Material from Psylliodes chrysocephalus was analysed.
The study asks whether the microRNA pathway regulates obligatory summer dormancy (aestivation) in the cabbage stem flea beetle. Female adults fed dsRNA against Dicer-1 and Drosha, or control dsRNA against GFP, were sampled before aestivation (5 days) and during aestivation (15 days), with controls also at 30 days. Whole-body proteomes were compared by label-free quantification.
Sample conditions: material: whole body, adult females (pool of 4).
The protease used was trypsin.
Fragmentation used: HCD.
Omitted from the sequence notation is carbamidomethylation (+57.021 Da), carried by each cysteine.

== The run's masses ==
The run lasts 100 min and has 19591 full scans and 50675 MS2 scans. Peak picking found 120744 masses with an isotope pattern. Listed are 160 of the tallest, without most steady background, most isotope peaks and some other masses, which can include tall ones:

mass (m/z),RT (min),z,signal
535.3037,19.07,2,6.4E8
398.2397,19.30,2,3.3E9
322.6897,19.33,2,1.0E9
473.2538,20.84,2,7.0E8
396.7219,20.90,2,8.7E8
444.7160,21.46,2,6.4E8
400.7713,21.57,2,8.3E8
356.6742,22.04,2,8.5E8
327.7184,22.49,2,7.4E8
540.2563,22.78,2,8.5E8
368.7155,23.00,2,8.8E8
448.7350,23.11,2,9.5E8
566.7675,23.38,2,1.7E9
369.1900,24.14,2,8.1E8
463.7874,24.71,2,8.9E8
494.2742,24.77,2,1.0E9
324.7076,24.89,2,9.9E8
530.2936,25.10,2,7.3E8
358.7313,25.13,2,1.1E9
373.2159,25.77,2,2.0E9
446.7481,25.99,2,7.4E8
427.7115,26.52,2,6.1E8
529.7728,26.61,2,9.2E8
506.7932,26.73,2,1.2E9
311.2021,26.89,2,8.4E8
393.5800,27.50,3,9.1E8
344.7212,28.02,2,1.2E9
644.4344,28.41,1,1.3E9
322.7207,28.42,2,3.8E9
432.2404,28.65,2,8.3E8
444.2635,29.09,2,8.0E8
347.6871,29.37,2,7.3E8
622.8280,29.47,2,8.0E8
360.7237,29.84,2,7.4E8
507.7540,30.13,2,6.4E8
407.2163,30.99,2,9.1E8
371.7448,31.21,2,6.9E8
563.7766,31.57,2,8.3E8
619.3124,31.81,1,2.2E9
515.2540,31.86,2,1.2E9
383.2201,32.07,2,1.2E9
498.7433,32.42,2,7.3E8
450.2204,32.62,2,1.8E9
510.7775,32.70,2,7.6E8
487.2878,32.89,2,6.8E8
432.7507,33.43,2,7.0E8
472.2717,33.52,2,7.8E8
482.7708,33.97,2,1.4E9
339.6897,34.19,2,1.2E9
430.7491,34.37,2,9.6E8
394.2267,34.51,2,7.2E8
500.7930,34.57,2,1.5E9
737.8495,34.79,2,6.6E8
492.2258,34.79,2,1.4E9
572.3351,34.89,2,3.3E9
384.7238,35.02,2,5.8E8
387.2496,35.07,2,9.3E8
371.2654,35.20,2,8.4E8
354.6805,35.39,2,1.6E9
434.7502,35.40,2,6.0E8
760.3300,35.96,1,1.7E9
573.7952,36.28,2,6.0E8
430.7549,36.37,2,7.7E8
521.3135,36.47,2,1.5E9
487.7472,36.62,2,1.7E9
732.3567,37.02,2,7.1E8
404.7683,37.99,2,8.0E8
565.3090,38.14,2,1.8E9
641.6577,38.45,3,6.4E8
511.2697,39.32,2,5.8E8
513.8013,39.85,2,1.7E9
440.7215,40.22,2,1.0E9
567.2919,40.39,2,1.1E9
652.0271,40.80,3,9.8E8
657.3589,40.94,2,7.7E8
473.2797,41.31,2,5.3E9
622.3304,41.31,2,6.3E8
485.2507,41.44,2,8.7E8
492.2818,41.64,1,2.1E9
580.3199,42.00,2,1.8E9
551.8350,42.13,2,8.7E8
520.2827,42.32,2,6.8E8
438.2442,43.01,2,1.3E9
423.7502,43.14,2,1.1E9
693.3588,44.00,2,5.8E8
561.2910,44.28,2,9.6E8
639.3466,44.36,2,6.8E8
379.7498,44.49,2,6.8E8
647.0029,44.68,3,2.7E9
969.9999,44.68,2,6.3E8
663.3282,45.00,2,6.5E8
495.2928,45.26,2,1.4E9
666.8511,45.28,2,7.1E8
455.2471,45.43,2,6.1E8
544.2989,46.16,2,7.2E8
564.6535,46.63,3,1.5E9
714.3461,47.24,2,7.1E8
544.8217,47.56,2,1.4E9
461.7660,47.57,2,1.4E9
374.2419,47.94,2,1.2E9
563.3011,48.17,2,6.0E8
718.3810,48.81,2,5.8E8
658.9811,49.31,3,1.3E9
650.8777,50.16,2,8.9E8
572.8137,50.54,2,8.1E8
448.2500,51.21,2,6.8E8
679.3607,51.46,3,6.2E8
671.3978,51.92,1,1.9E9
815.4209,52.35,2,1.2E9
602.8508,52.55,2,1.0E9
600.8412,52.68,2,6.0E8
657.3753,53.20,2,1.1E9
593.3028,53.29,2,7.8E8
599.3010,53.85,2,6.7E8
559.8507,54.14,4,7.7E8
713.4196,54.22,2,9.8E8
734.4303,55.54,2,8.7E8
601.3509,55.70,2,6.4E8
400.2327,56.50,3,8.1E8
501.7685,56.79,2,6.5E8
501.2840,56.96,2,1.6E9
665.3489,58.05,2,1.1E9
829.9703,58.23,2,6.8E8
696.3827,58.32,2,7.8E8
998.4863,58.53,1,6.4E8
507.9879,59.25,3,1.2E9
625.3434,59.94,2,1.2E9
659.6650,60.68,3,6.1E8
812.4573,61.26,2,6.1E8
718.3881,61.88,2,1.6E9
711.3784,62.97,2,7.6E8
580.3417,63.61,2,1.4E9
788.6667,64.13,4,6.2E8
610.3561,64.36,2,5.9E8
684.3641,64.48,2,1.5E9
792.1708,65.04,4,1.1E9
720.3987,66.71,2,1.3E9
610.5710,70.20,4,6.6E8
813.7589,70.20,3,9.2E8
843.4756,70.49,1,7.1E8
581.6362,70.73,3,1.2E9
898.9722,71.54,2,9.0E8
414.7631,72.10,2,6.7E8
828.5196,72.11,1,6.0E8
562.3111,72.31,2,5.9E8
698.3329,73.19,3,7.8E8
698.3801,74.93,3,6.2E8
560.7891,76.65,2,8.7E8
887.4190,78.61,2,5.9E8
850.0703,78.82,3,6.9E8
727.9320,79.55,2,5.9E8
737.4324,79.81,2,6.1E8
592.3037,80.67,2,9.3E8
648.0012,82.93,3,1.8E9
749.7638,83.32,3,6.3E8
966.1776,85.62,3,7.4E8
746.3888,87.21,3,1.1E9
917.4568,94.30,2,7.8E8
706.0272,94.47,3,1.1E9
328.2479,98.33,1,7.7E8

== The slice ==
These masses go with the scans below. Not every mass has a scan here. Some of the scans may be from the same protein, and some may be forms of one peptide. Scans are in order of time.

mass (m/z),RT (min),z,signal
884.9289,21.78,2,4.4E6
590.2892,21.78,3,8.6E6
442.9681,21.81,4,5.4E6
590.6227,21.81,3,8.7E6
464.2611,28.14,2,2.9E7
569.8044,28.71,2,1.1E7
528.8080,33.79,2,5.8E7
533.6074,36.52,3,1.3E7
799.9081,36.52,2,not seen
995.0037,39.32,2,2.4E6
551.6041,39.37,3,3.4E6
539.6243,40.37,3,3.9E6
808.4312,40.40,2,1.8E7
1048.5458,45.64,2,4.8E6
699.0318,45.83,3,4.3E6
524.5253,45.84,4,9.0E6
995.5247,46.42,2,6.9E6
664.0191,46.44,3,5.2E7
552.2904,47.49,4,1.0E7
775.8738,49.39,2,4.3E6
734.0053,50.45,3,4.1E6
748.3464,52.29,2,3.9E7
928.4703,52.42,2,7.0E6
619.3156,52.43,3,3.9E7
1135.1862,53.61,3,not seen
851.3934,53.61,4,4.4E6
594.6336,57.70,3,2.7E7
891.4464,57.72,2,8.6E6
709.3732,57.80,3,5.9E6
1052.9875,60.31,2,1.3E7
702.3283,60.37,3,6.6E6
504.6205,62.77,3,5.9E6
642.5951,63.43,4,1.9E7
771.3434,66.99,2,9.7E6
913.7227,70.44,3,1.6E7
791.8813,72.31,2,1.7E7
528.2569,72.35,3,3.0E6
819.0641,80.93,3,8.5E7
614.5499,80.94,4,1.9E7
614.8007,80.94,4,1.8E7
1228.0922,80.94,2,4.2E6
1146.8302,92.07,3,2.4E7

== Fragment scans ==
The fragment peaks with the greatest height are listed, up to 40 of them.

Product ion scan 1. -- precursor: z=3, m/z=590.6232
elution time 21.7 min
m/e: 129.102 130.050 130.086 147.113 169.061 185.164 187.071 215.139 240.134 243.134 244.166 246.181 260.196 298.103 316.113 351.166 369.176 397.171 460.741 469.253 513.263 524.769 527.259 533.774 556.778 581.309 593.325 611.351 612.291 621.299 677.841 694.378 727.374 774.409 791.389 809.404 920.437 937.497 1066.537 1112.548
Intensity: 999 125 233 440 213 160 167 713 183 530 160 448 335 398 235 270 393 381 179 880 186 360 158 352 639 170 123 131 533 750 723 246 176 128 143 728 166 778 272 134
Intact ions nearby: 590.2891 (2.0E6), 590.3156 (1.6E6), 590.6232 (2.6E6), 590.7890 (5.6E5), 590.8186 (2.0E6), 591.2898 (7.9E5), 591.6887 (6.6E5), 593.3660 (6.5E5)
Top hit: EGEVIESGGHYHVEVK as its M+1 isotope
Confidence in the match: 99%
Ion assignments:
129.102 → y1-H2O
621.299 → y11++
677.841 → y12++
215.139 → internal IE-CO
556.778 → y10++
612.291 → y11-H2O++
243.134 → internal IE
246.181 → y2
147.113 → y1
298.103 → b3-H2O
397.171 → b4-H2O
316.113 → b3
130.086 → y1-NH3
169.061 → b2-H2O
513.263 → y9++
727.374 → y13++
187.071 → b2
1112.548 → y10
611.351 → y5
774.409 → y6

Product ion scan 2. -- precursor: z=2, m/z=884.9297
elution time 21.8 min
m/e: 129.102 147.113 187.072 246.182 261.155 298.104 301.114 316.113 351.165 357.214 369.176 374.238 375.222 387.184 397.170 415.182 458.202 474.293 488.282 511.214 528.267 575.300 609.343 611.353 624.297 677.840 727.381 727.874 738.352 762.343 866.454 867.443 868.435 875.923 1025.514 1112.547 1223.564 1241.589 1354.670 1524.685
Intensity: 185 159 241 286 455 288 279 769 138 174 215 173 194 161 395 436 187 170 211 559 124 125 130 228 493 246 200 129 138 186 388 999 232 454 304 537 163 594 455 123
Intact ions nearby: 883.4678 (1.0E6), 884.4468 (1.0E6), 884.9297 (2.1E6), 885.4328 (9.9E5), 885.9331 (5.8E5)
Top hit: EGEVIESGGHYHVEVK
Confidence in the match: 99%
Ion assignments:
316.113 → b3
1241.589 → y11
1112.547 → y10
1354.670 → y12
875.923 → prec-H2O++
415.182 → b4
397.170 → b4-H2O
1025.514 → y9
298.104 → b3-H2O
246.182 → y2
677.840 → y12++
187.072 → b2
611.353 → y5
727.381 → y13++
375.222 → y3
762.343 → b14++
129.102 → y1-H2O
357.214 → y3-H2O
474.293 → y4
387.184 → a4
147.113 → y1
528.267 → b5

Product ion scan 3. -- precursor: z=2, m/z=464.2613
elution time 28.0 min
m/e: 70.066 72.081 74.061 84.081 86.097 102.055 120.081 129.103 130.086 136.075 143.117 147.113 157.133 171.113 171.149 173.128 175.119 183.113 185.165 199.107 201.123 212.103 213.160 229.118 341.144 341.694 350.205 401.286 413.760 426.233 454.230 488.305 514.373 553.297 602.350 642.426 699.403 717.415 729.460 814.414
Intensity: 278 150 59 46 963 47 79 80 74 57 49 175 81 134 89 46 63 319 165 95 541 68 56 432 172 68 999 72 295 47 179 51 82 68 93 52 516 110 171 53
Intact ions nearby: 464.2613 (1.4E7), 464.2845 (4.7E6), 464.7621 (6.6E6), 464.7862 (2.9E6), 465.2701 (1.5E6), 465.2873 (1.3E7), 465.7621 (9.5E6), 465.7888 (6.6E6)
Top hit: LDPNEIVK
Confidence in the match: 98%
Ion assignments:
350.205 → y6++
86.097 → L/I immonium
201.123 → a2
699.403 → y6
229.118 → b2
70.066 → P immonium
454.230 → internal PNEI
147.113 → y1
341.144 → internal PNE
185.165 → internal IV-CO
72.081 → V immonium
602.350 → y5
129.103 → y1-H2O
130.086 → y1-NH3
341.694 → y6-NH3++
553.297 → internal PNEIV
212.103 → internal PN
213.160 → internal IV
488.305 → y4
102.055 → E immonium
84.081 → K-NH3 immonium

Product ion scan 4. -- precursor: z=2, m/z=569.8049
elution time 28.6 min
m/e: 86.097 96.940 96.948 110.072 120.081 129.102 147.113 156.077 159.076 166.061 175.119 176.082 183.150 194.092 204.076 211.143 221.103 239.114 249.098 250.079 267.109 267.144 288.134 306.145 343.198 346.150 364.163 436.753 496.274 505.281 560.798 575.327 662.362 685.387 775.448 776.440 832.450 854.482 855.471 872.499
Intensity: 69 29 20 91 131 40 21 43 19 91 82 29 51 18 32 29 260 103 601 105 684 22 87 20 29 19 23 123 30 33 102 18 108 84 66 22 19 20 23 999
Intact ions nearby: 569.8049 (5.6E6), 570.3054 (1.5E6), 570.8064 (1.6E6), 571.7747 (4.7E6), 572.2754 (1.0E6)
Top hit: EHPLSTWIR
Confidence in the match: 99%
Ion assignments:
872.499 → y7
267.109 → b2
249.098 → b2-H2O
436.753 → y7++
662.362 → y5
239.114 → a2
560.798 → prec-H2O++
110.072 → H immonium
288.134 → internal TW
175.119 → y1
86.097 → L/I immonium
775.448 → y6
183.150 → internal PL-CO
505.281 → y8++
496.274 → y8-H2O++
211.143 → internal PL
855.471 → y7-NH3
364.163 → b3
854.482 → y7-H2O
346.150 → b3-H2O
575.327 → y4

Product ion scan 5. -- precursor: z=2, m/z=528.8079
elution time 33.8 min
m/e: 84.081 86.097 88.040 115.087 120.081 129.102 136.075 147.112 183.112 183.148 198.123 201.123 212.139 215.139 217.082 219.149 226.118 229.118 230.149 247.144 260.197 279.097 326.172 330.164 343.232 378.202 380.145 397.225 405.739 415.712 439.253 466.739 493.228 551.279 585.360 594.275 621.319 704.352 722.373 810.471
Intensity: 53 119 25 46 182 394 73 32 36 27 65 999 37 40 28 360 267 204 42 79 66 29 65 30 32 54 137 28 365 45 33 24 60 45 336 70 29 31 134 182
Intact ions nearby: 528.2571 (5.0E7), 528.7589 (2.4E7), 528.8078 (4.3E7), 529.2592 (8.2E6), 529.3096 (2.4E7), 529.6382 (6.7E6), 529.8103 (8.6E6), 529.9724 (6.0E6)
Top hit: FVPQPVEIK
Confidence in the match: 95%
Ion assignments:
129.102 → y1-H2O
405.739 → y7++
219.149 → a2
585.360 → y5
120.081 → F immonium
810.471 → y7
86.097 → L/I immonium
247.144 → b2
260.197 → y2
326.172 → internal PVE
84.081 → K-NH3 immonium
551.279 → internal PQPVE
439.253 → internal PVEI
147.112 → y1
397.225 → y7-NH3++

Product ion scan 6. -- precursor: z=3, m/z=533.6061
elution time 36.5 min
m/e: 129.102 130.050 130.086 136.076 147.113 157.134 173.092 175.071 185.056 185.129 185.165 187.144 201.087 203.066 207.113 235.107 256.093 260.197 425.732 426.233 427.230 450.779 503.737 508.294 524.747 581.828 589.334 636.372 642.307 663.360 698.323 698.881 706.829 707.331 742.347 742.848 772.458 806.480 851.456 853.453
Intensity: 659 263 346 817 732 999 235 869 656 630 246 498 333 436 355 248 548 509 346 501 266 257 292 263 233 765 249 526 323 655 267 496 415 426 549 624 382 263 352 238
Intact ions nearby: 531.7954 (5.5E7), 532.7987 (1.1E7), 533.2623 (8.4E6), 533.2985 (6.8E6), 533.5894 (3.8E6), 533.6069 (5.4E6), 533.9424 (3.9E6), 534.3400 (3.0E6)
Top hit: DSAYFDKGENVIIK
Confidence in the match: 99%
Ion assignments:
175.071 → a2
136.076 → Y immonium
581.828 → y10++
147.113 → y1
129.102 → y1-H2O
185.056 → b2-H2O
663.360 → y11++
256.093 → b3-H2O
260.197 → y2
187.144 → y3++
698.881 → y12++
203.066 → b2
772.458 → y7
207.113 → internal AY-CO
130.086 → y1-NH3
508.294 → y9++
450.779 → y8++
235.107 → internal AY

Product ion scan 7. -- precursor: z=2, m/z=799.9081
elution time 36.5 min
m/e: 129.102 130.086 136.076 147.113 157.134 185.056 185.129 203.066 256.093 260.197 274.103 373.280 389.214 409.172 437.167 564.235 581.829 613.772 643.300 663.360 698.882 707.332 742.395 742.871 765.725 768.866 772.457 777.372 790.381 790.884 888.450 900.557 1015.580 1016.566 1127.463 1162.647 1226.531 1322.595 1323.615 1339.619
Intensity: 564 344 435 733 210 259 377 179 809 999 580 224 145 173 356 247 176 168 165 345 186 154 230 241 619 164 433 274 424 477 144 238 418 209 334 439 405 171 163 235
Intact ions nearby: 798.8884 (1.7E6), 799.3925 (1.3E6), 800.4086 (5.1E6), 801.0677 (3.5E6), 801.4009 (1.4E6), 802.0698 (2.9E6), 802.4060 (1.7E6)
Same neutral mass as scan 6, at another charge and at about the same time. Shared peaks include scan 6's b2, y1, y2, y7, y10++, y11++ and y12++.
Top hit: DSAYFDKGENVIIK
Confidence in the match: 99%
Ion assignments:
260.197 → y2
256.093 → b3-H2O
147.113 → y1
274.103 → b3
129.102 → y1-H2O
1162.647 → y10
136.076 → Y immonium
772.457 → y7
1015.580 → y9
1226.531 → b11
437.167 → b4
663.360 → y11++
130.086 → y1-NH3
1127.463 → b10
185.056 → b2-H2O
564.235 → b10++
900.557 → y8
1339.619 → b12
742.395 → y13++
373.280 → y3
698.882 → y12++
203.066 → b2
581.829 → y10++
409.172 → a4
1322.595 → b12-NH3
613.772 → b11++

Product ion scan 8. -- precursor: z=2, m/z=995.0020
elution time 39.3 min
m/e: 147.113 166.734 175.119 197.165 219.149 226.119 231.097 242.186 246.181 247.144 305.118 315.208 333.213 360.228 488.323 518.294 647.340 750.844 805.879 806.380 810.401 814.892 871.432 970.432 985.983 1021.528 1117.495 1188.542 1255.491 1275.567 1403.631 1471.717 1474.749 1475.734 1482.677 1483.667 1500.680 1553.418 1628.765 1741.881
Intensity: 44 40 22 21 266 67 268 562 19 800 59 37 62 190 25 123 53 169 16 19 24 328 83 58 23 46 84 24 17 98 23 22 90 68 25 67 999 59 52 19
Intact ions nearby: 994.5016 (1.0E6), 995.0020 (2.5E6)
Top hit: FVIKPQSAFCYEGQSVK as its M+1 isotope
Confidence in the match: 99%
Ion assignments:
1500.680 → y13
247.144 → b2
242.186 → internal IK
814.892 → y14++
219.149 → a2
360.228 → b3
750.844 → y13++
518.294 → y5
1275.567 → y11
1117.495 → y9
871.432 → y15++
226.119 → internal PQ
333.213 → y3
970.432 → y8
647.340 → y6
1628.765 → y14
147.113 → y1
1482.677 → y13-H2O
488.323 → b4
810.401 → y7
1188.542 → y10
1403.631 → y12
985.983 → prec-NH3++
246.181 → y2
806.380 → y14-NH3++
805.879 → y14-H2O++

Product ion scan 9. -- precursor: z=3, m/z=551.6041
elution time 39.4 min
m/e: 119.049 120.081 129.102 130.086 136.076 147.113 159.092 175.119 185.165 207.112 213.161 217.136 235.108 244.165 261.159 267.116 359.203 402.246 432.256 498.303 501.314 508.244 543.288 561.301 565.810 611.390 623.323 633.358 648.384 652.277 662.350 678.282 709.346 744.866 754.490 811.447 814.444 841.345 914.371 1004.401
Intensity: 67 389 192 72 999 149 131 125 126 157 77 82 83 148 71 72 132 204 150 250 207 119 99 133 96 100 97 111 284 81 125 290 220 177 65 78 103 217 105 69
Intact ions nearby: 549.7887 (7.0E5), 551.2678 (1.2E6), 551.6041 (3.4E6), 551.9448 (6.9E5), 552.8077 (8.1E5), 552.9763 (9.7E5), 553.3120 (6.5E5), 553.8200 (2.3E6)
Top hit: RYAGDDYYFVINR as its M+1 isotope
Confidence in the match: 99%
Ion assignments:
136.076 → Y immonium
120.081 → F immonium
678.282 → b6
648.384 → y5
841.345 → b7
501.314 → y4
402.246 → y3
207.112 → internal YA-CO
185.165 → internal VI-CO
175.119 → y1
235.108 → internal YA
811.447 → y6
213.161 → internal VI
1004.401 → b8

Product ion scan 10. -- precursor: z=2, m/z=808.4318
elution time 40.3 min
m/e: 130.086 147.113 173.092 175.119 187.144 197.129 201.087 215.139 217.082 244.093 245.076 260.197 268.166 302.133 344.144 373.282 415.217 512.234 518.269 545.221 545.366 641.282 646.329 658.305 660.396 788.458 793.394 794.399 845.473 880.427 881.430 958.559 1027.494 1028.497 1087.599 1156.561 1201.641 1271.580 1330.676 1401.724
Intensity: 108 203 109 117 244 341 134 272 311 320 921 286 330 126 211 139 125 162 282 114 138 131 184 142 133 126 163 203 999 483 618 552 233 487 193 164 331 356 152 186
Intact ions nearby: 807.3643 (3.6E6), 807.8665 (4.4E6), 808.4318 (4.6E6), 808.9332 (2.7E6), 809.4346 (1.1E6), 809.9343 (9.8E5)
Top hit: ITAENELGQDTAIIK
Confidence in the match: 99%
Ion assignments:
845.473 → y8
958.559 → y9
197.129 → b2-H2O
1201.641 → y11
268.166 → b3-H2O
244.093 → internal EN
217.082 → internal DT
260.197 → y2
215.139 → b2
187.144 → a2
147.113 → y1
1087.599 → y10
1401.724 → y13
512.234 → b5-NH3
1330.676 → y12
658.305 → b6
373.282 → y3
545.366 → y5
201.087 → internal AE
660.396 → y6
641.282 → b6-NH3
302.133 → internal TAE
788.458 → y7
415.217 → b4
173.092 → internal TA
130.086 → y1-NH3
Apparently also in the isolation window: DEVDQFSFQSQQR/2 at m/z 807.36, with y1 175.119, b2 245.076, b3 344.144, y4 518.269, y5 646.329, y6 793.394, y7 880.427, y8 1027.494

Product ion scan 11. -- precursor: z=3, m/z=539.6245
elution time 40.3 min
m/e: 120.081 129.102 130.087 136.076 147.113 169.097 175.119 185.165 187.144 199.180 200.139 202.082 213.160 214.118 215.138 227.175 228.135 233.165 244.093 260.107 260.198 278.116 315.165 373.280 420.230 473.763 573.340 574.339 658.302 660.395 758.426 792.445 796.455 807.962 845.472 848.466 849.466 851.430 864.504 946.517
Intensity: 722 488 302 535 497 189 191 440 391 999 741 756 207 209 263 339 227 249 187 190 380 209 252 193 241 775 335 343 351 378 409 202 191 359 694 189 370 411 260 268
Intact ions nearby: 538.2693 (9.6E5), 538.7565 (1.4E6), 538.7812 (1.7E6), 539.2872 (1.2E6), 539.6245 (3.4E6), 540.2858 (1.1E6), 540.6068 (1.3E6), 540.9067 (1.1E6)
Top hit: ITAENELGQDTAIIK as its M+1 isotope
Confidence in the match: 99%
Ion assignments:
845.472 → y8
147.113 → y1
129.102 → y1-H2O
187.144 → y3++
260.198 → y2
660.395 → y6
658.302 → b6
130.087 → y1-NH3
215.138 → b2
373.280 → y3

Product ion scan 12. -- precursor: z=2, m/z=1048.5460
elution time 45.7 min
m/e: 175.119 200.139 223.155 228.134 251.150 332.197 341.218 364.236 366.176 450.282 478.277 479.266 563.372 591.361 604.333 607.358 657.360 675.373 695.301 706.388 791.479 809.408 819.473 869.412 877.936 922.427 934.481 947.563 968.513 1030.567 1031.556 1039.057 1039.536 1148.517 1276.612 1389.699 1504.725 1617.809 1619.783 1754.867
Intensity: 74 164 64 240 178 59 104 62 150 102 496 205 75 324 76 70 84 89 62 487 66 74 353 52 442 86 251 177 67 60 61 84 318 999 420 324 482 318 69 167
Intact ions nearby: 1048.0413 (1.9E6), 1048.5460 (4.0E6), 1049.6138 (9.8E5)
Top hit: NIIHLDIKPENIMCQTR as its M+1 isotope
Confidence in the match: 99%
Ion assignments:
1148.517 → y9
478.277 → b4
706.388 → b6
1504.725 → y12
877.936 → y14++
1276.612 → y10
819.473 → b7
1389.699 → y11
591.361 → b5
1617.809 → y13
1039.536 → prec-NH3++
934.481 → y15++
228.134 → b2
251.150 → internal IH
947.563 → b8
1754.867 → y14
200.139 → a2
366.176 → internal HLD
341.218 → b3
450.282 → a4
922.427 → y7
175.119 → y1
809.408 → y13++
791.479 → a7
223.155 → internal IH-CO
695.301 → y5
364.236 → internal IIH

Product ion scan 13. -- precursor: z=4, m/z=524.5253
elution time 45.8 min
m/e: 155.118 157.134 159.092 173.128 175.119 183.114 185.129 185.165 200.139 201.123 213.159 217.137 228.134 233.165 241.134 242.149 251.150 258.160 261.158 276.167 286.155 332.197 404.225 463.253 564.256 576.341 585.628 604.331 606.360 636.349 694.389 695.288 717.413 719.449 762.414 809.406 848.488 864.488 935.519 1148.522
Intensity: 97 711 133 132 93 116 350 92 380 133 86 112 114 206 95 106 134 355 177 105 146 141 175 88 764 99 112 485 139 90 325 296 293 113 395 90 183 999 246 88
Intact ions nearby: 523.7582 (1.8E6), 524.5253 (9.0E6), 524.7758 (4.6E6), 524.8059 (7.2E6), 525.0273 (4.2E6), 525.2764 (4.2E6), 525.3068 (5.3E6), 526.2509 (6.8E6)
Top hit: NIIHLDIKPENIMCQTR
Confidence in the match: 99%
Ion assignments:
564.256 → y4
200.139 → a2
404.225 → y3
228.134 → b2
585.628 → y14+++
276.167 → y2
175.119 → y1
809.406 → y13++
1148.522 → y9

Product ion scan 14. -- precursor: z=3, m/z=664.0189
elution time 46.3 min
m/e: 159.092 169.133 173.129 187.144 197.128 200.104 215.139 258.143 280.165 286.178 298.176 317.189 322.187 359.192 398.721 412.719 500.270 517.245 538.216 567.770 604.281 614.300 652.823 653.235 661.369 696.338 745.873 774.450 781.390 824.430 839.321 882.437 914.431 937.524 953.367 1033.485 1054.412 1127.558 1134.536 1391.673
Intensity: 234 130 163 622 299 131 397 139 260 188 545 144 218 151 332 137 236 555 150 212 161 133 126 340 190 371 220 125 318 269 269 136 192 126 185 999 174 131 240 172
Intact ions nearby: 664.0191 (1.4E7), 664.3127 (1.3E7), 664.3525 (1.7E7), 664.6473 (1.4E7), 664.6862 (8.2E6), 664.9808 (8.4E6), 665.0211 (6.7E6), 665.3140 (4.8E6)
Top hit: LTTIAVSGLTPGHQYEFR
Confidence in the match: 99%
Ion assignments:
1033.485 → y8
187.144 → a2
517.245 → y8++
298.176 → b3-H2O
215.139 → b2
696.338 → y12++
781.390 → y14++
197.128 → b2-H2O
1134.536 → y9
745.873 → y13++
322.187 → y2
567.770 → y9++
286.178 → internal TIA
1391.673 → y12
359.192 → internal SGLT
258.143 → internal AVS
652.823 → y11++

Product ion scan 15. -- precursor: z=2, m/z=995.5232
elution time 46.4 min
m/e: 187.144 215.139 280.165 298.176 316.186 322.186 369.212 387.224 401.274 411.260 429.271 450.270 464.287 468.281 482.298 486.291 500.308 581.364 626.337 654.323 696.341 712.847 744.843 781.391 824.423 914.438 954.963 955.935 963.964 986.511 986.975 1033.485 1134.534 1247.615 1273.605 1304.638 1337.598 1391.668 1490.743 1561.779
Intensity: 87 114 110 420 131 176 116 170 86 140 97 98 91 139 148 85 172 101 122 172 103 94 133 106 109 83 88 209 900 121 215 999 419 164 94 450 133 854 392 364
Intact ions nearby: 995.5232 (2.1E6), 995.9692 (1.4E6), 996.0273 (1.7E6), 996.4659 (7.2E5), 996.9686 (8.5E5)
The same neutral mass as scan 14, in a different charge state and at about the same time. Recurring here: scan 14's b2, y2, y8, y9, y12, y12++ and y14++.
Top hit: LTTIAVSGLTPGHQYEFR
Confidence in the match: 99%
Ion assignments:
1033.485 → y8
1391.668 → y12
1304.638 → y11
298.176 → b3-H2O
1134.534 → y9
1490.743 → y13
1561.779 → y14
322.186 → y2
500.308 → b5
387.224 → internal TTIA
1247.615 → y10
482.298 → b5-H2O
411.260 → b4-H2O
316.186 → b3
986.511 → prec-H2O++
369.212 → internal GLTP
215.139 → b2
781.391 → y14++
696.341 → y12++
581.364 → b6-H2O
429.271 → b4
187.144 → a2
401.274 → a4

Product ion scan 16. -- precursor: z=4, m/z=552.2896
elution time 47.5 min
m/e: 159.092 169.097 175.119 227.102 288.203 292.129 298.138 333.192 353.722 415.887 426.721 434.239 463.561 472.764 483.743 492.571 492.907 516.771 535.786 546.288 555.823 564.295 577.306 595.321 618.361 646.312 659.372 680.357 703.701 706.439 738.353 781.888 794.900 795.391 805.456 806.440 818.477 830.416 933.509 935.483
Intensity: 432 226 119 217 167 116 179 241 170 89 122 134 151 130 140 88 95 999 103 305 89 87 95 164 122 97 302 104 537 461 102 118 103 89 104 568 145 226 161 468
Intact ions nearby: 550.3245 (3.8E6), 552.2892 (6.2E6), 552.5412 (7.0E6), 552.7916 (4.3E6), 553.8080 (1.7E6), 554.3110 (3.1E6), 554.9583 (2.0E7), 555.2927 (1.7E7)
Top hit: PPRFPAADNIGHDSLALTWK
Confidence in the match: 99%
Ion assignments:
703.701 → y19+++
159.092 → W immonium
333.192 → y2
830.416 → b16++
933.509 → y8
463.561 → b13+++
818.477 → y7
483.743 → b9++
434.239 → y3
426.721 → b8++
618.361 → y5
535.786 → y9++
794.900 → b15++
738.353 → b14++
492.907 → b14+++ 13C
492.571 → b14+++
564.295 → y10++

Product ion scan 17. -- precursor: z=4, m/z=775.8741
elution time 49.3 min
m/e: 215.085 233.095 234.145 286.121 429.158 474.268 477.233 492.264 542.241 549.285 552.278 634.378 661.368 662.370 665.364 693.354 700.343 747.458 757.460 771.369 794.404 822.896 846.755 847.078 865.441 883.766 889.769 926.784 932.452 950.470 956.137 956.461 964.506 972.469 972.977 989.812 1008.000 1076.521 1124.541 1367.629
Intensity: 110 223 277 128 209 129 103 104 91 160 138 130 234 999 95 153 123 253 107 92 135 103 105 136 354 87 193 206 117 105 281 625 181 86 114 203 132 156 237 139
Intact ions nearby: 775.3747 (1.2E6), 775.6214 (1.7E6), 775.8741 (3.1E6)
Top hit: MTAQECLIHAWLSGDHSDKTQVIDQSK as its M+2 isotope
Confidence in the match: 99%
Ion assignments:
956.137 → y25+++
234.145 → y2
1124.541 → y20-NH3++
233.095 → b2
989.812 → y26+++
889.769 → y23+++
1076.521 → y19++
693.354 → y12++
1008.000 → y18++
286.121 → b3-H2O
932.452 → y24+++
972.977 → y17++ 13C
215.085 → b2-H2O
846.755 → y22+++
822.896 → y15++
477.233 → y4
771.369 → b13++
972.469 → y17++

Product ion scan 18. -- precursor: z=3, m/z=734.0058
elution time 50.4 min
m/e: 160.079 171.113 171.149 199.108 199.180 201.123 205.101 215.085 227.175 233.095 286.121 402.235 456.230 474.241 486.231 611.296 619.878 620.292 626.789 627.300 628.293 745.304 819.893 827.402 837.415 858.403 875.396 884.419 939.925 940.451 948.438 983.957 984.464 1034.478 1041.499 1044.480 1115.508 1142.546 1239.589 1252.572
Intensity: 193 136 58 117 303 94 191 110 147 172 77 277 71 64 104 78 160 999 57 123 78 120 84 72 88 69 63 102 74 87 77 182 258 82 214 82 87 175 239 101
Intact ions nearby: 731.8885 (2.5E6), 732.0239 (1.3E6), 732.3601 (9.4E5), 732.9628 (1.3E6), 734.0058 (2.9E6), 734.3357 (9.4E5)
Top hit: MTAQECLIHAWLSGDHSDK as its M+1 isotope
Confidence in the match: 99%
Ion assignments:
984.464 → y17++ 13C
205.101 → a2
983.957 → y17++
233.095 → b2
745.304 → y7
215.085 → b2-H2O
486.231 → y4
884.419 → y15++
1252.572 → y11
1115.508 → y10
819.893 → y14++
1044.480 → y9
1034.478 → y18++
286.121 → b3-H2O
948.438 → y16++
939.925 → y16-NH3++
858.403 → y8
875.396 → y15-H2O++
626.789 → y11++

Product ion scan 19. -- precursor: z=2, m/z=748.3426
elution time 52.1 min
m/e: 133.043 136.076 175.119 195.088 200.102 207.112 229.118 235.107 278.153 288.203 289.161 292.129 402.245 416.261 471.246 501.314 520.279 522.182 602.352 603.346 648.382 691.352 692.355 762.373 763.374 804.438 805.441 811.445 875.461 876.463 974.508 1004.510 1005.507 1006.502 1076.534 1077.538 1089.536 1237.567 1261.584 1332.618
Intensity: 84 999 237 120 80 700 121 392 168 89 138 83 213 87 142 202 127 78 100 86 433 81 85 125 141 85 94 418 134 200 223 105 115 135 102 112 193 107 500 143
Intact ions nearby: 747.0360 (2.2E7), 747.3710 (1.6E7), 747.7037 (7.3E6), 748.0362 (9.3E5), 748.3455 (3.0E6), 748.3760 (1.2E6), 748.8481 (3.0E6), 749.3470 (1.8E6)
Top hit: YAGDDYYFVINR
Confidence in the match: 90%
Ion assignments:
136.076 → Y immonium
207.112 → a2
1261.584 → y10
648.382 → y5
811.445 → y6
235.107 → b2
175.119 → y1
974.508 → y7
402.245 → y3
501.314 → y4
1089.536 → y8
1332.618 → y11
289.161 → y2
292.129 → b3
522.182 → b5

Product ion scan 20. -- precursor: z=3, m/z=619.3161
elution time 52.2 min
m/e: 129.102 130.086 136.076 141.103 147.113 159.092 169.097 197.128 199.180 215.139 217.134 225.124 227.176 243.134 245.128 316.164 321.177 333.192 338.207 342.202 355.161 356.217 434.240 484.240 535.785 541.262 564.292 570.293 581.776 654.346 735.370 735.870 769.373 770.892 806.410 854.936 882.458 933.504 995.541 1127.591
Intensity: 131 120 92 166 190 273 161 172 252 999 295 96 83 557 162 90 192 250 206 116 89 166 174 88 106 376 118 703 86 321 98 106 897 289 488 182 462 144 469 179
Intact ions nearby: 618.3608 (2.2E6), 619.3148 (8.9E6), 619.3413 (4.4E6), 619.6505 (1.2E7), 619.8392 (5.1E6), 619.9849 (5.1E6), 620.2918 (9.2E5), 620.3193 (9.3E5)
Compared with scan 16, the neutral mass is about 350.20 Da lighter. The peaks in common include scan 16's y2, y3, y8, y9++ and y10++.
Top hit: FPAADNIGHDSLALTWK
Confidence in the match: 99%
Ion assignments:
570.293 → y16+++
806.410 → y15++
217.134 → a2
770.892 → y14++
159.092 → W immonium
333.192 → y2
147.113 → y1
854.936 → y16++
1127.591 → y10
434.240 → y3
245.128 → b2
933.504 → y8
129.102 → y1-H2O
130.086 → y1-NH3
564.292 → y10++
735.870 → y13++ 13C
535.785 → y9++
735.370 → y13++
316.164 → b3
355.161 → internal PAAD
Apparently also in the isolation window: EILIDIGYSSK/2 at m/z 619.34, with b2 243.134, y3 321.177, b3 356.217, y4 484.240, y5 541.262, y6 654.346, y7 769.373, y8 882.458, y9 995.541

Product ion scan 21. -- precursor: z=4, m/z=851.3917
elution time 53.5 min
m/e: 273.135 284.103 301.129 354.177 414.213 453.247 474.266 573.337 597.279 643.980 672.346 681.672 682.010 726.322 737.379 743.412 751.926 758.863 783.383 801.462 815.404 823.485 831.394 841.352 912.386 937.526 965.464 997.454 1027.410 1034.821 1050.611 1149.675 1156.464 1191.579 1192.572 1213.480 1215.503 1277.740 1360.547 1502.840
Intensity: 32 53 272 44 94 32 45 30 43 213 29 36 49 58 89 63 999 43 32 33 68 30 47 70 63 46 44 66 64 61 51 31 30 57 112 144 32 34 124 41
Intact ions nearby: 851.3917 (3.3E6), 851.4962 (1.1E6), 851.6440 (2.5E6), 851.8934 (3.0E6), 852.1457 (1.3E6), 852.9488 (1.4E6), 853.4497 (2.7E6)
Top hit: YHIYSEGEVHHLVIHDIFGEDADEYVCR
Confidence in the match: 90%
Ion assignments:
301.129 → b2
643.980 → b16+++
1213.480 → y10
1360.547 → y11
414.213 → b3
841.352 → y6
1027.410 → y8
912.386 → y7
1034.821 → y26+++
726.322 → y5
682.010 → b17+++ 13C
965.464 → b16++
597.279 → y4
681.672 → b17+++
273.135 → a2
1156.464 → y9

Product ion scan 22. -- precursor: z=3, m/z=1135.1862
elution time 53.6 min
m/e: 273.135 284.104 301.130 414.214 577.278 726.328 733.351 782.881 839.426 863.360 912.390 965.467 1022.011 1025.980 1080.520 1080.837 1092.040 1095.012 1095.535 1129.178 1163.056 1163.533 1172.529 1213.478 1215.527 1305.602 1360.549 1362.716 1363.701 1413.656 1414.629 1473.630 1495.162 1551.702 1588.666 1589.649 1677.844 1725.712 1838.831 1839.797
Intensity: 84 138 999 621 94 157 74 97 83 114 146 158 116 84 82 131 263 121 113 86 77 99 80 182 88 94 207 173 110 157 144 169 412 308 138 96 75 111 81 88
Top hit: YHIYSEGEVHHLVIHDIFGEDADEYVCR as its M+1 isotope
Confidence in the match: 99%
Ion assignments:
301.130 → b2
414.214 → b3
1495.162 → y25++
1551.702 → y26++
1360.549 → y11
1213.478 → y10
1473.630 → y12
965.467 → b16++
1413.656 → y24++
726.328 → y5
912.390 → y7
1588.666 → y13
1022.011 → b17++
863.360 → y14++
1095.535 → b18++
1725.712 → y14
782.881 → b13++
577.278 → b4
1305.602 → y22++
1215.527 → b10
1129.178 → prec-NH3+++
273.135 → a2
1025.980 → y17++
839.426 → b14++
1838.831 → y15
1163.056 → y19++
1677.844 → b14
733.351 → b12++

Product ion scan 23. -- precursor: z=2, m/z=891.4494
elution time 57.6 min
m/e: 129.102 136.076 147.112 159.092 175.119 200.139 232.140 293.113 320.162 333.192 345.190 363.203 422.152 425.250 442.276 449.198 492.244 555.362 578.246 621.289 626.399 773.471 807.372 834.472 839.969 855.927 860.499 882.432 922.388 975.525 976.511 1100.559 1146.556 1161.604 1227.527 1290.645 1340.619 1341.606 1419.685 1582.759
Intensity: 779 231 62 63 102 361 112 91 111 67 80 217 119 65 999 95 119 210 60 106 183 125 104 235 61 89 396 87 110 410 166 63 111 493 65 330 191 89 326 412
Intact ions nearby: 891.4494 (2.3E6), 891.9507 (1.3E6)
Top hit: AKYEEWDSFALPIGR
Confidence in the match: 99%
Ion assignments:
442.276 → y4
1161.604 → y10
1582.759 → y13
975.525 → y9
860.499 → y8
200.139 → b2
1290.645 → y11
1419.685 → y12
136.076 → Y immonium
363.203 → b3
555.362 → y5
1340.619 → b11
626.399 → y6
773.471 → y7
422.152 → internal YEE
492.244 → b4
232.140 → y2
922.388 → b7
621.289 → b5
807.372 → b6
175.119 → y1
293.113 → internal YE
855.927 → y14++
882.432 → prec-H2O++
345.190 → b3-H2O
1227.527 → b10
425.250 → y4-NH3
159.092 → W immonium

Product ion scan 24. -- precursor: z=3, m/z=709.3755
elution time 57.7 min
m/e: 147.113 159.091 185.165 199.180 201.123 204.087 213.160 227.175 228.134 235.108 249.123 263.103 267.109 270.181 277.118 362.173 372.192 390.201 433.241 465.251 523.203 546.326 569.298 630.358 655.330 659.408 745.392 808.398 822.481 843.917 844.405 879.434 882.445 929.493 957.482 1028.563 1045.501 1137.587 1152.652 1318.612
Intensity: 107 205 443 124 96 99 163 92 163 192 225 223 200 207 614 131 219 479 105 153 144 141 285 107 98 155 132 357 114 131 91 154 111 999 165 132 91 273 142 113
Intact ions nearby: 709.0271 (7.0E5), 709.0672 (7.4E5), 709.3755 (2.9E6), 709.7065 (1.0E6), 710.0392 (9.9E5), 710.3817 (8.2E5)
Top hit: VIGVAAPTVSWYHN[Deamidated]NVELR
Confidence in the match: 95%
Ion assignments:
185.165 → a2
808.398 → y13++
270.181 → b3
159.091 → W immonium
957.482 → y17++
228.134 → internal GVA
213.160 → b2
879.434 → y15++
745.392 → y6
843.917 → y14++
1318.612 → y10
882.445 → y7
630.358 → y5
1045.501 → y8

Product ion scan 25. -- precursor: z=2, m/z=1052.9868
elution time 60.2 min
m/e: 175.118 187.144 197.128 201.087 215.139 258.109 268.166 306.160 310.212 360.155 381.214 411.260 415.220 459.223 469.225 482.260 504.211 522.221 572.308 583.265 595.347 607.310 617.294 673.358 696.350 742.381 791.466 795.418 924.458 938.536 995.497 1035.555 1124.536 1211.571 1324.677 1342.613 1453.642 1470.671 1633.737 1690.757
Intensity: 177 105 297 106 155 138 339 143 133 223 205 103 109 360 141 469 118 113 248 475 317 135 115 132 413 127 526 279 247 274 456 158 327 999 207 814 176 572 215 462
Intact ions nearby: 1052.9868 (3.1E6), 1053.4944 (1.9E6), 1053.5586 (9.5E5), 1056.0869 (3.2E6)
Top hit: ITAEGYQMSEAEVINYMR
Confidence in the match: 99%
Ion assignments:
1211.571 → y10
1342.613 → y11
1470.671 → y12
583.265 → y4
1690.757 → y14
995.497 → y8
696.350 → y5
268.166 → b3-H2O
1124.536 → y9
197.128 → b2-H2O
795.418 → y6
924.458 → y7
1633.737 → y13
175.118 → y1
1453.642 → y12-NH3
215.139 → b2
306.160 → y2
469.225 → y3
258.109 → internal AEG
617.294 → b6-H2O
415.220 → b4
201.087 → internal AE
187.144 → a2

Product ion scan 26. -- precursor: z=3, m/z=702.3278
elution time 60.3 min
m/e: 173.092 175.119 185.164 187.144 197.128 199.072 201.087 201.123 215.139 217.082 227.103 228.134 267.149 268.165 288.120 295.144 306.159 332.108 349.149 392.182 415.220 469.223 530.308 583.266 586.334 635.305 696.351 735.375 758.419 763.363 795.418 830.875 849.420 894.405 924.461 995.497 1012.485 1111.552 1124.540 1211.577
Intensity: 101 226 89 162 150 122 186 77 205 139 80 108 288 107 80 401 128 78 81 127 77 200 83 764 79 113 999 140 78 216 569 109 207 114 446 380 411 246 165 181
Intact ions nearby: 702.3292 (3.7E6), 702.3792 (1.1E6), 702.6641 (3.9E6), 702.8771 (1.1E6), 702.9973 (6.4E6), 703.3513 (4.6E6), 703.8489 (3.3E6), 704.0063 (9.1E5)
The same neutral mass as scan 25, at another charge and at about the same time. Shared peaks include scan 25's y3, y4, y5, y6, y7, y8, y9 and y10.
Top hit: ITAEGYQMSEAEVINYMR
Confidence in the match: 99%
Ion assignments:
696.351 → y5
583.266 → y4
795.418 → y6
924.461 → y7
995.497 → y8
175.119 → y1
763.363 → b7
215.139 → b2
469.223 → y3
201.087 → internal AE
1211.577 → y10
1124.540 → y9
187.144 → a2
197.128 → b2-H2O
217.082 → internal SE
306.159 → y2
199.072 → internal SE-H2O
894.405 → b8
635.305 → b6
228.134 → internal IN
268.165 → b3-H2O
173.092 → internal TA
349.149 → internal GYQ
288.120 → internal SEA
415.220 → b4

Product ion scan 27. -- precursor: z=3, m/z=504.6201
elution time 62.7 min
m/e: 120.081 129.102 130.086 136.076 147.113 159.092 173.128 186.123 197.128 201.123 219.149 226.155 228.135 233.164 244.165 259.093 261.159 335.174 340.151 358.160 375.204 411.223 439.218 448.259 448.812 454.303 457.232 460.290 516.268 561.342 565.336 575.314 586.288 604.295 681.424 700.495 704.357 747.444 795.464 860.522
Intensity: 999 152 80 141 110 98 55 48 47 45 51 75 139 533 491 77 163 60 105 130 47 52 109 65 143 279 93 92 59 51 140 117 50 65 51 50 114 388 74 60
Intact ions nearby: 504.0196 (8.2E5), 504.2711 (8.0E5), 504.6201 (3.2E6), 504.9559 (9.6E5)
Top hit: EEVVFLNVQPLPK
Confidence in the match: 99%
Ion assignments:
120.081 → F immonium
233.164 → internal FL-CO
244.165 → y2
454.303 → y4
261.159 → internal FL
129.102 → y1-H2O
565.336 → y5-NH3
228.135 → internal LN
358.160 → b3
147.113 → y1
439.218 → b4-H2O
340.151 → b3-H2O
457.232 → b4
130.086 → y1-NH3
259.093 → b2
226.155 → y2-H2O
795.464 → y7
604.295 → b5
681.424 → y6
586.288 → b5-H2O
375.204 → internal FLN

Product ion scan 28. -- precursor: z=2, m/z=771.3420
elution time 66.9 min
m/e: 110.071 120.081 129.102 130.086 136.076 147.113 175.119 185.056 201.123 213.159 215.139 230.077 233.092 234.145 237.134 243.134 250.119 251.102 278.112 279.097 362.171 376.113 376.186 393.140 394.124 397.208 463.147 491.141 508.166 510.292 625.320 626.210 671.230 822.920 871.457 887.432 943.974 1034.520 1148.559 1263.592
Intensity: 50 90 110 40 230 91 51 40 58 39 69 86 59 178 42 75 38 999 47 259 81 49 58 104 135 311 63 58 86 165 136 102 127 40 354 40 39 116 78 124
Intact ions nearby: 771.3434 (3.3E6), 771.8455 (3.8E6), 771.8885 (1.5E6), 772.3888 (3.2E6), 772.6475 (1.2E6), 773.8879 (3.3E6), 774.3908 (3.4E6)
Top hit: DYDNYVFDIYSK
Confidence in the match: 99%
Ion assignments:
251.102 → a2
871.457 → y7
397.208 → y3
279.097 → b2
136.076 → Y immonium
234.145 → y2
510.292 → y4
625.320 → y5
394.124 → b3
671.230 → b5
1263.592 → y10
1034.520 → y8
129.102 → y1-H2O
393.140 → internal YDN
147.113 → y1
120.081 → F immonium
508.166 → b4
230.077 → internal DN
362.171 → internal VFD
1148.559 → y9
491.141 → b4-NH3
376.186 → internal FDI
376.113 → b3-H2O
278.112 → internal NY
130.086 → y1-NH3
250.119 → internal NY-CO

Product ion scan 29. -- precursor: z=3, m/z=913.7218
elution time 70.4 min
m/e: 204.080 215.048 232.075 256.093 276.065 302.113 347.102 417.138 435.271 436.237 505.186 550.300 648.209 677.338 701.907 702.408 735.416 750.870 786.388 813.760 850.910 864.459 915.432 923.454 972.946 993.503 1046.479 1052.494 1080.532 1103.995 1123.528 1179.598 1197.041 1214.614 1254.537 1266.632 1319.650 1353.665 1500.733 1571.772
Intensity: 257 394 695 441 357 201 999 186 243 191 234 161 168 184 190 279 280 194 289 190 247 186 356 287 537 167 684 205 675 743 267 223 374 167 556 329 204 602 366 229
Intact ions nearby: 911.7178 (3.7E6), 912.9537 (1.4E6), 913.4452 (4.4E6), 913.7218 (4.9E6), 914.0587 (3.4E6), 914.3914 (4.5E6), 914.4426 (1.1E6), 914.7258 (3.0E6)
Top hit: ACDWDFDEEAFSSVSEEGKDFIR
Confidence in the match: 99%
Ion assignments:
347.102 → b3
1103.995 → y19++
232.075 → b2
1046.479 → y18++
1080.532 → y9
1353.665 → y12
1254.537 → y21++
972.946 → y17++
1197.041 → y20++
1500.733 → y13
276.065 → internal CD
915.432 → y16++
1266.632 → y11
786.388 → y14++
735.416 → y6
204.080 → a2
850.910 → y15++
435.271 → y3
1571.772 → y14
1179.598 → y10
302.113 → internal DW
750.870 → y13++
417.138 → internal DWD
864.459 → y7
677.338 → y12++
648.209 → b5
993.503 → y8
550.300 → y4

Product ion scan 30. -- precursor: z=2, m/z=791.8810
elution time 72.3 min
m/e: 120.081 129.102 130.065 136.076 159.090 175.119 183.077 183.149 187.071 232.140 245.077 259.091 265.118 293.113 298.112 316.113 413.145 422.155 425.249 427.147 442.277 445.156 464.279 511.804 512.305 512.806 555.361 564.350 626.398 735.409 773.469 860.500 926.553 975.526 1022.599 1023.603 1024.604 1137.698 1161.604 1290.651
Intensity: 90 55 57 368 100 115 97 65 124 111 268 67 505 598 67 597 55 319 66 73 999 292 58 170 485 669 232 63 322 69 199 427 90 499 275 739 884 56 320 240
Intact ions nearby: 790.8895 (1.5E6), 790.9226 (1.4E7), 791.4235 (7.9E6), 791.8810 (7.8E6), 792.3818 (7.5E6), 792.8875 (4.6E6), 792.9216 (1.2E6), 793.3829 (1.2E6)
Relative to scan 23, this peptide measures about 199.14 Da lighter. Recurring here: scan 23's y4, y5, y6, y7, y8, y9, y10 and y11. Shifted by that mass: scan 23's b4 to 293.113 (b2 here), b5 to 422.155 (b3 here).
Top hit: YEEWDSFALPIGR
Confidence in the match: 99%
Ion assignments:
442.277 → y4
293.113 → b2
265.118 → a2
975.526 → y9
860.500 → y8
136.076 → Y immonium
626.398 → y6
1161.604 → y10
422.155 → b3
1290.651 → y11
555.361 → y5
773.469 → y7
175.119 → y1
232.140 → y2
159.090 → W immonium
120.081 → F immonium
259.091 → internal EE
425.249 → y4-NH3

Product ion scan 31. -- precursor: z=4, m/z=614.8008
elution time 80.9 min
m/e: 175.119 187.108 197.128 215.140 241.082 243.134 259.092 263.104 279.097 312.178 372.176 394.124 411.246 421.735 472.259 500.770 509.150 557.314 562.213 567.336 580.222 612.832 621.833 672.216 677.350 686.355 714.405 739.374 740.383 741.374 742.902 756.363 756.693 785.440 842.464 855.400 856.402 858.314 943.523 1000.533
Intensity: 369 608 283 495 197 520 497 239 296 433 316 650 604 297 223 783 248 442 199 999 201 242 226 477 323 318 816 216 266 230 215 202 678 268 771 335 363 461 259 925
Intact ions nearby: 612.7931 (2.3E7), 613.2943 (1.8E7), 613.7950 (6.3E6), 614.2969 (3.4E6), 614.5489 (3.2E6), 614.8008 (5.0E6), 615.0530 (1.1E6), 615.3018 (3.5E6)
Top hit: SVYDDYDILEEIGTGAFGVVHR as its M+1 isotope
Confidence in the match: 99%
Ion assignments:
567.336 → y5
1000.533 → y10
714.405 → y6
500.770 → y10++
842.464 → y8
394.124 → internal YDD
187.108 → b2
411.246 → y3
243.134 → internal LE
259.092 → internal EE
215.140 → internal LE-CO
858.314 → b7
557.314 → y11++
312.178 → y2
175.119 → y1
677.350 → y13-H2O++
686.355 → y13++
372.176 → internal LEE
421.735 → y8++
279.097 → internal YD
785.440 → y7
509.150 → internal DDYD
612.832 → y12-H2O++
621.833 → y12++
472.259 → y9++
742.902 → y14++
580.222 → b5
562.213 → b5-H2O
241.082 → internal EE-H2O

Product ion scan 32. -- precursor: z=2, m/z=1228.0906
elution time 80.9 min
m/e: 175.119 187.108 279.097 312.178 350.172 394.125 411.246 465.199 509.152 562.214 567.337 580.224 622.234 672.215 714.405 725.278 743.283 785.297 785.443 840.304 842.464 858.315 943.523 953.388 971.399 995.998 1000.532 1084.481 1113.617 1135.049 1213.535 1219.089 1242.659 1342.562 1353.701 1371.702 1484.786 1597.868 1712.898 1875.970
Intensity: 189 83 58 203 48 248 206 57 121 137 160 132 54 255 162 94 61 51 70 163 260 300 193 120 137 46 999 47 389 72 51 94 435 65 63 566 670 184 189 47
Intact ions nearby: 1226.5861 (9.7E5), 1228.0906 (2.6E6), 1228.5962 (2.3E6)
Top hit: SVYDDYDILEEIGTGAFGVVHR
Confidence in the match: 99%
Ion assignments:
1000.532 → y10
1484.786 → y14
1371.702 → y13
1242.659 → y12
1113.617 → y11
858.315 → b7
842.464 → y8
394.125 → internal YDD
411.246 → y3
312.178 → y2
175.119 → y1
1712.898 → y16
1597.868 → y15
840.304 → b7-H2O
714.405 → y6
567.337 → y5
971.399 → b8
562.214 → b5-H2O
580.224 → b5
509.152 → internal DDYD
953.388 → b8-H2O
1219.089 → prec-H2O++
725.278 → b6-H2O
187.108 → b2
1135.049 → y20++
785.443 → y7
1342.562 → b11
1353.701 → y13-H2O
743.283 → b6
279.097 → internal YD
465.199 → b4
1213.535 → b10
350.172 → b3
1084.481 → b9
1875.970 → y17
995.998 → y18++

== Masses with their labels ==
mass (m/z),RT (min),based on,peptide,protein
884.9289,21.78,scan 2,EGEVIESGGHYHVEVK,non-specific serine/threonine protein kinase (A0A9P0CR31)
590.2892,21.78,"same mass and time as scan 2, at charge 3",EGEVIESGGHYHVEVK,non-specific serine/threonine protein kinase (A0A9P0CR31)
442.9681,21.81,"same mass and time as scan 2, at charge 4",EGEVIESGGHYHVEVK,non-specific serine/threonine protein kinase (A0A9P0CR31)
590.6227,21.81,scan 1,EGEVIESGGHYHVEVK as its M+1 isotope,non-specific serine/threonine protein kinase (A0A9P0CR31)
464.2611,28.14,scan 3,LDPNEIVK,non-specific serine/threonine protein kinase (A0A9P0CR31)
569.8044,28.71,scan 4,EHPLSTWIR,non-specific serine/threonine protein kinase (A0A9P0CR31)
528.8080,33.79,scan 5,FVPQPVEIK,non-specific serine/threonine protein kinase (A0A9P0CR31)
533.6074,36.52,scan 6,DSAYFDKGENVIIK,non-specific serine/threonine protein kinase (A0A9P0CR31)
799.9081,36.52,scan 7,DSAYFDKGENVIIK,non-specific serine/threonine protein kinase (A0A9P0CR31)
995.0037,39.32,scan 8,FVIKPQSAFCYEGQSVK as its M+1 isotope,non-specific serine/threonine protein kinase (A0A9P0CR31)
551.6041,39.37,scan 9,RYAGDDYYFVINR as its M+1 isotope,non-specific serine/threonine protein kinase (A0A9P0CR31)
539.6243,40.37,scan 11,ITAENELGQDTAIIK as its M+1 isotope,non-specific serine/threonine protein kinase (A0A9P0CR31)
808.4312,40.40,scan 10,ITAENELGQDTAIIK,non-specific serine/threonine protein kinase (A0A9P0CR31)
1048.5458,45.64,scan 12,NIIHLDIKPENIMCQTR as its M+1 isotope,non-specific serine/threonine protein kinase (A0A9P0CR31)
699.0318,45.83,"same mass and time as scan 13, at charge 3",NIIHLDIKPENIMCQTR,non-specific serine/threonine protein kinase (A0A9P0CR31)
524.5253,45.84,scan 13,NIIHLDIKPENIMCQTR,non-specific serine/threonine protein kinase (A0A9P0CR31)
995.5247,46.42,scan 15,LTTIAVSGLTPGHQYEFR,non-specific serine/threonine protein kinase (A0A9P0CR31)
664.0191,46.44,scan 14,LTTIAVSGLTPGHQYEFR,non-specific serine/threonine protein kinase (A0A9P0CR31)
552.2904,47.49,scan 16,PPRFPAADNIGHDSLALTWK,non-specific serine/threonine protein kinase (A0A9P0CR31)
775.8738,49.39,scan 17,MTAQECLIHAWLSGDHSDKTQVIDQSK as its M+2 isotope,non-specific serine/threonine protein kinase (A0A9P0CR31)
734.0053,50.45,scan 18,MTAQECLIHAWLSGDHSDK as its M+1 isotope,non-specific serine/threonine protein kinase (A0A9P0CR31)
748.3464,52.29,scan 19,YAGDDYYFVINR,non-specific serine/threonine protein kinase (A0A9P0CR31)
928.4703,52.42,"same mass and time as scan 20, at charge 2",FPAADNIGHDSLALTWK,non-specific serine/threonine protein kinase (A0A9P0CR31)
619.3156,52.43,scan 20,FPAADNIGHDSLALTWK,non-specific serine/threonine protein kinase (A0A9P0CR31)
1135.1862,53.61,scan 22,YHIYSEGEVHHLVIHDIFGEDADEYVCR as its M+1 isotope,non-specific serine/threonine protein kinase (A0A9P0CR31)
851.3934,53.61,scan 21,YHIYSEGEVHHLVIHDIFGEDADEYVCR,non-specific serine/threonine protein kinase (A0A9P0CR31)
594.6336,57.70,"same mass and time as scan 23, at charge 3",AKYEEWDSFALPIGR,non-specific serine/threonine protein kinase (A0A9P0CR31)
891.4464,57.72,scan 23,AKYEEWDSFALPIGR,non-specific serine/threonine protein kinase (A0A9P0CR31)
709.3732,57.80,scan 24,VIGVAAPTVSWYHN[Deamidated]NVELR,non-specific serine/threonine protein kinase (A0A9P0CR31)
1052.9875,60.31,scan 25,ITAEGYQMSEAEVINYMR,non-specific serine/threonine protein kinase (A0A9P0CR31)
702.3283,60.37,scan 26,ITAEGYQMSEAEVINYMR,non-specific serine/threonine protein kinase (A0A9P0CR31)
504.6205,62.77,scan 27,EEVVFLNVQPLPK,non-specific serine/threonine protein kinase (A0A9P0CR31)
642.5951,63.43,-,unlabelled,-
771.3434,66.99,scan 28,DYDNYVFDIYSK,non-specific serine/threonine protein kinase (A0A9P0CR31)
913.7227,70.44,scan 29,ACDWDFDEEAFSSVSEEGKDFIR,non-specific serine/threonine protein kinase (A0A9P0CR31)
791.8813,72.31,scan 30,YEEWDSFALPIGR,non-specific serine/threonine protein kinase (A0A9P0CR31)
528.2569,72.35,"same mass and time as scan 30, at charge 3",YEEWDSFALPIGR,non-specific serine/threonine protein kinase (A0A9P0CR31)
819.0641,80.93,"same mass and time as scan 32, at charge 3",SVYDDYDILEEIGTGAFGVVHR,non-specific serine/threonine protein kinase (A0A9P0CR31)
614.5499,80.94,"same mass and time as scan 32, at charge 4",SVYDDYDILEEIGTGAFGVVHR,non-specific serine/threonine protein kinase (A0A9P0CR31)
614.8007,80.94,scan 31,SVYDDYDILEEIGTGAFGVVHR as its M+1 isotope,non-specific serine/threonine protein kinase (A0A9P0CR31)
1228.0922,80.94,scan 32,SVYDDYDILEEIGTGAFGVVHR,non-specific serine/threonine protein kinase (A0A9P0CR31)
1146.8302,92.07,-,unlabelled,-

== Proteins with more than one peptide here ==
- Scans 1, 2, 3, 4, 5, 6, 7, 8, 9, 10, 11, 12, 13, 14, 15, 16, 17, 18, 19, 20, 21, 22, 23, 24, 25, 26, 27, 28, 29, 30, 31 and 32: 24 peptides of non-specific serine/threonine protein kinase (PSYICH_LOCUS4557, A0A9P0CR31). These scans cover residues 7649-7676, 7706-7719, 7735-7750, 7771-7785, 7794-7813, 7832-7840, 7846-7863, 7916-7936, 7939-7960, 8030-8047, 8060-8076, 8092-8099, 8155-8177, 8188-8214, 8224-8238, 8269-8285, 8290-8308, 8316-8328 and 8349-8361 of its 8904 residues.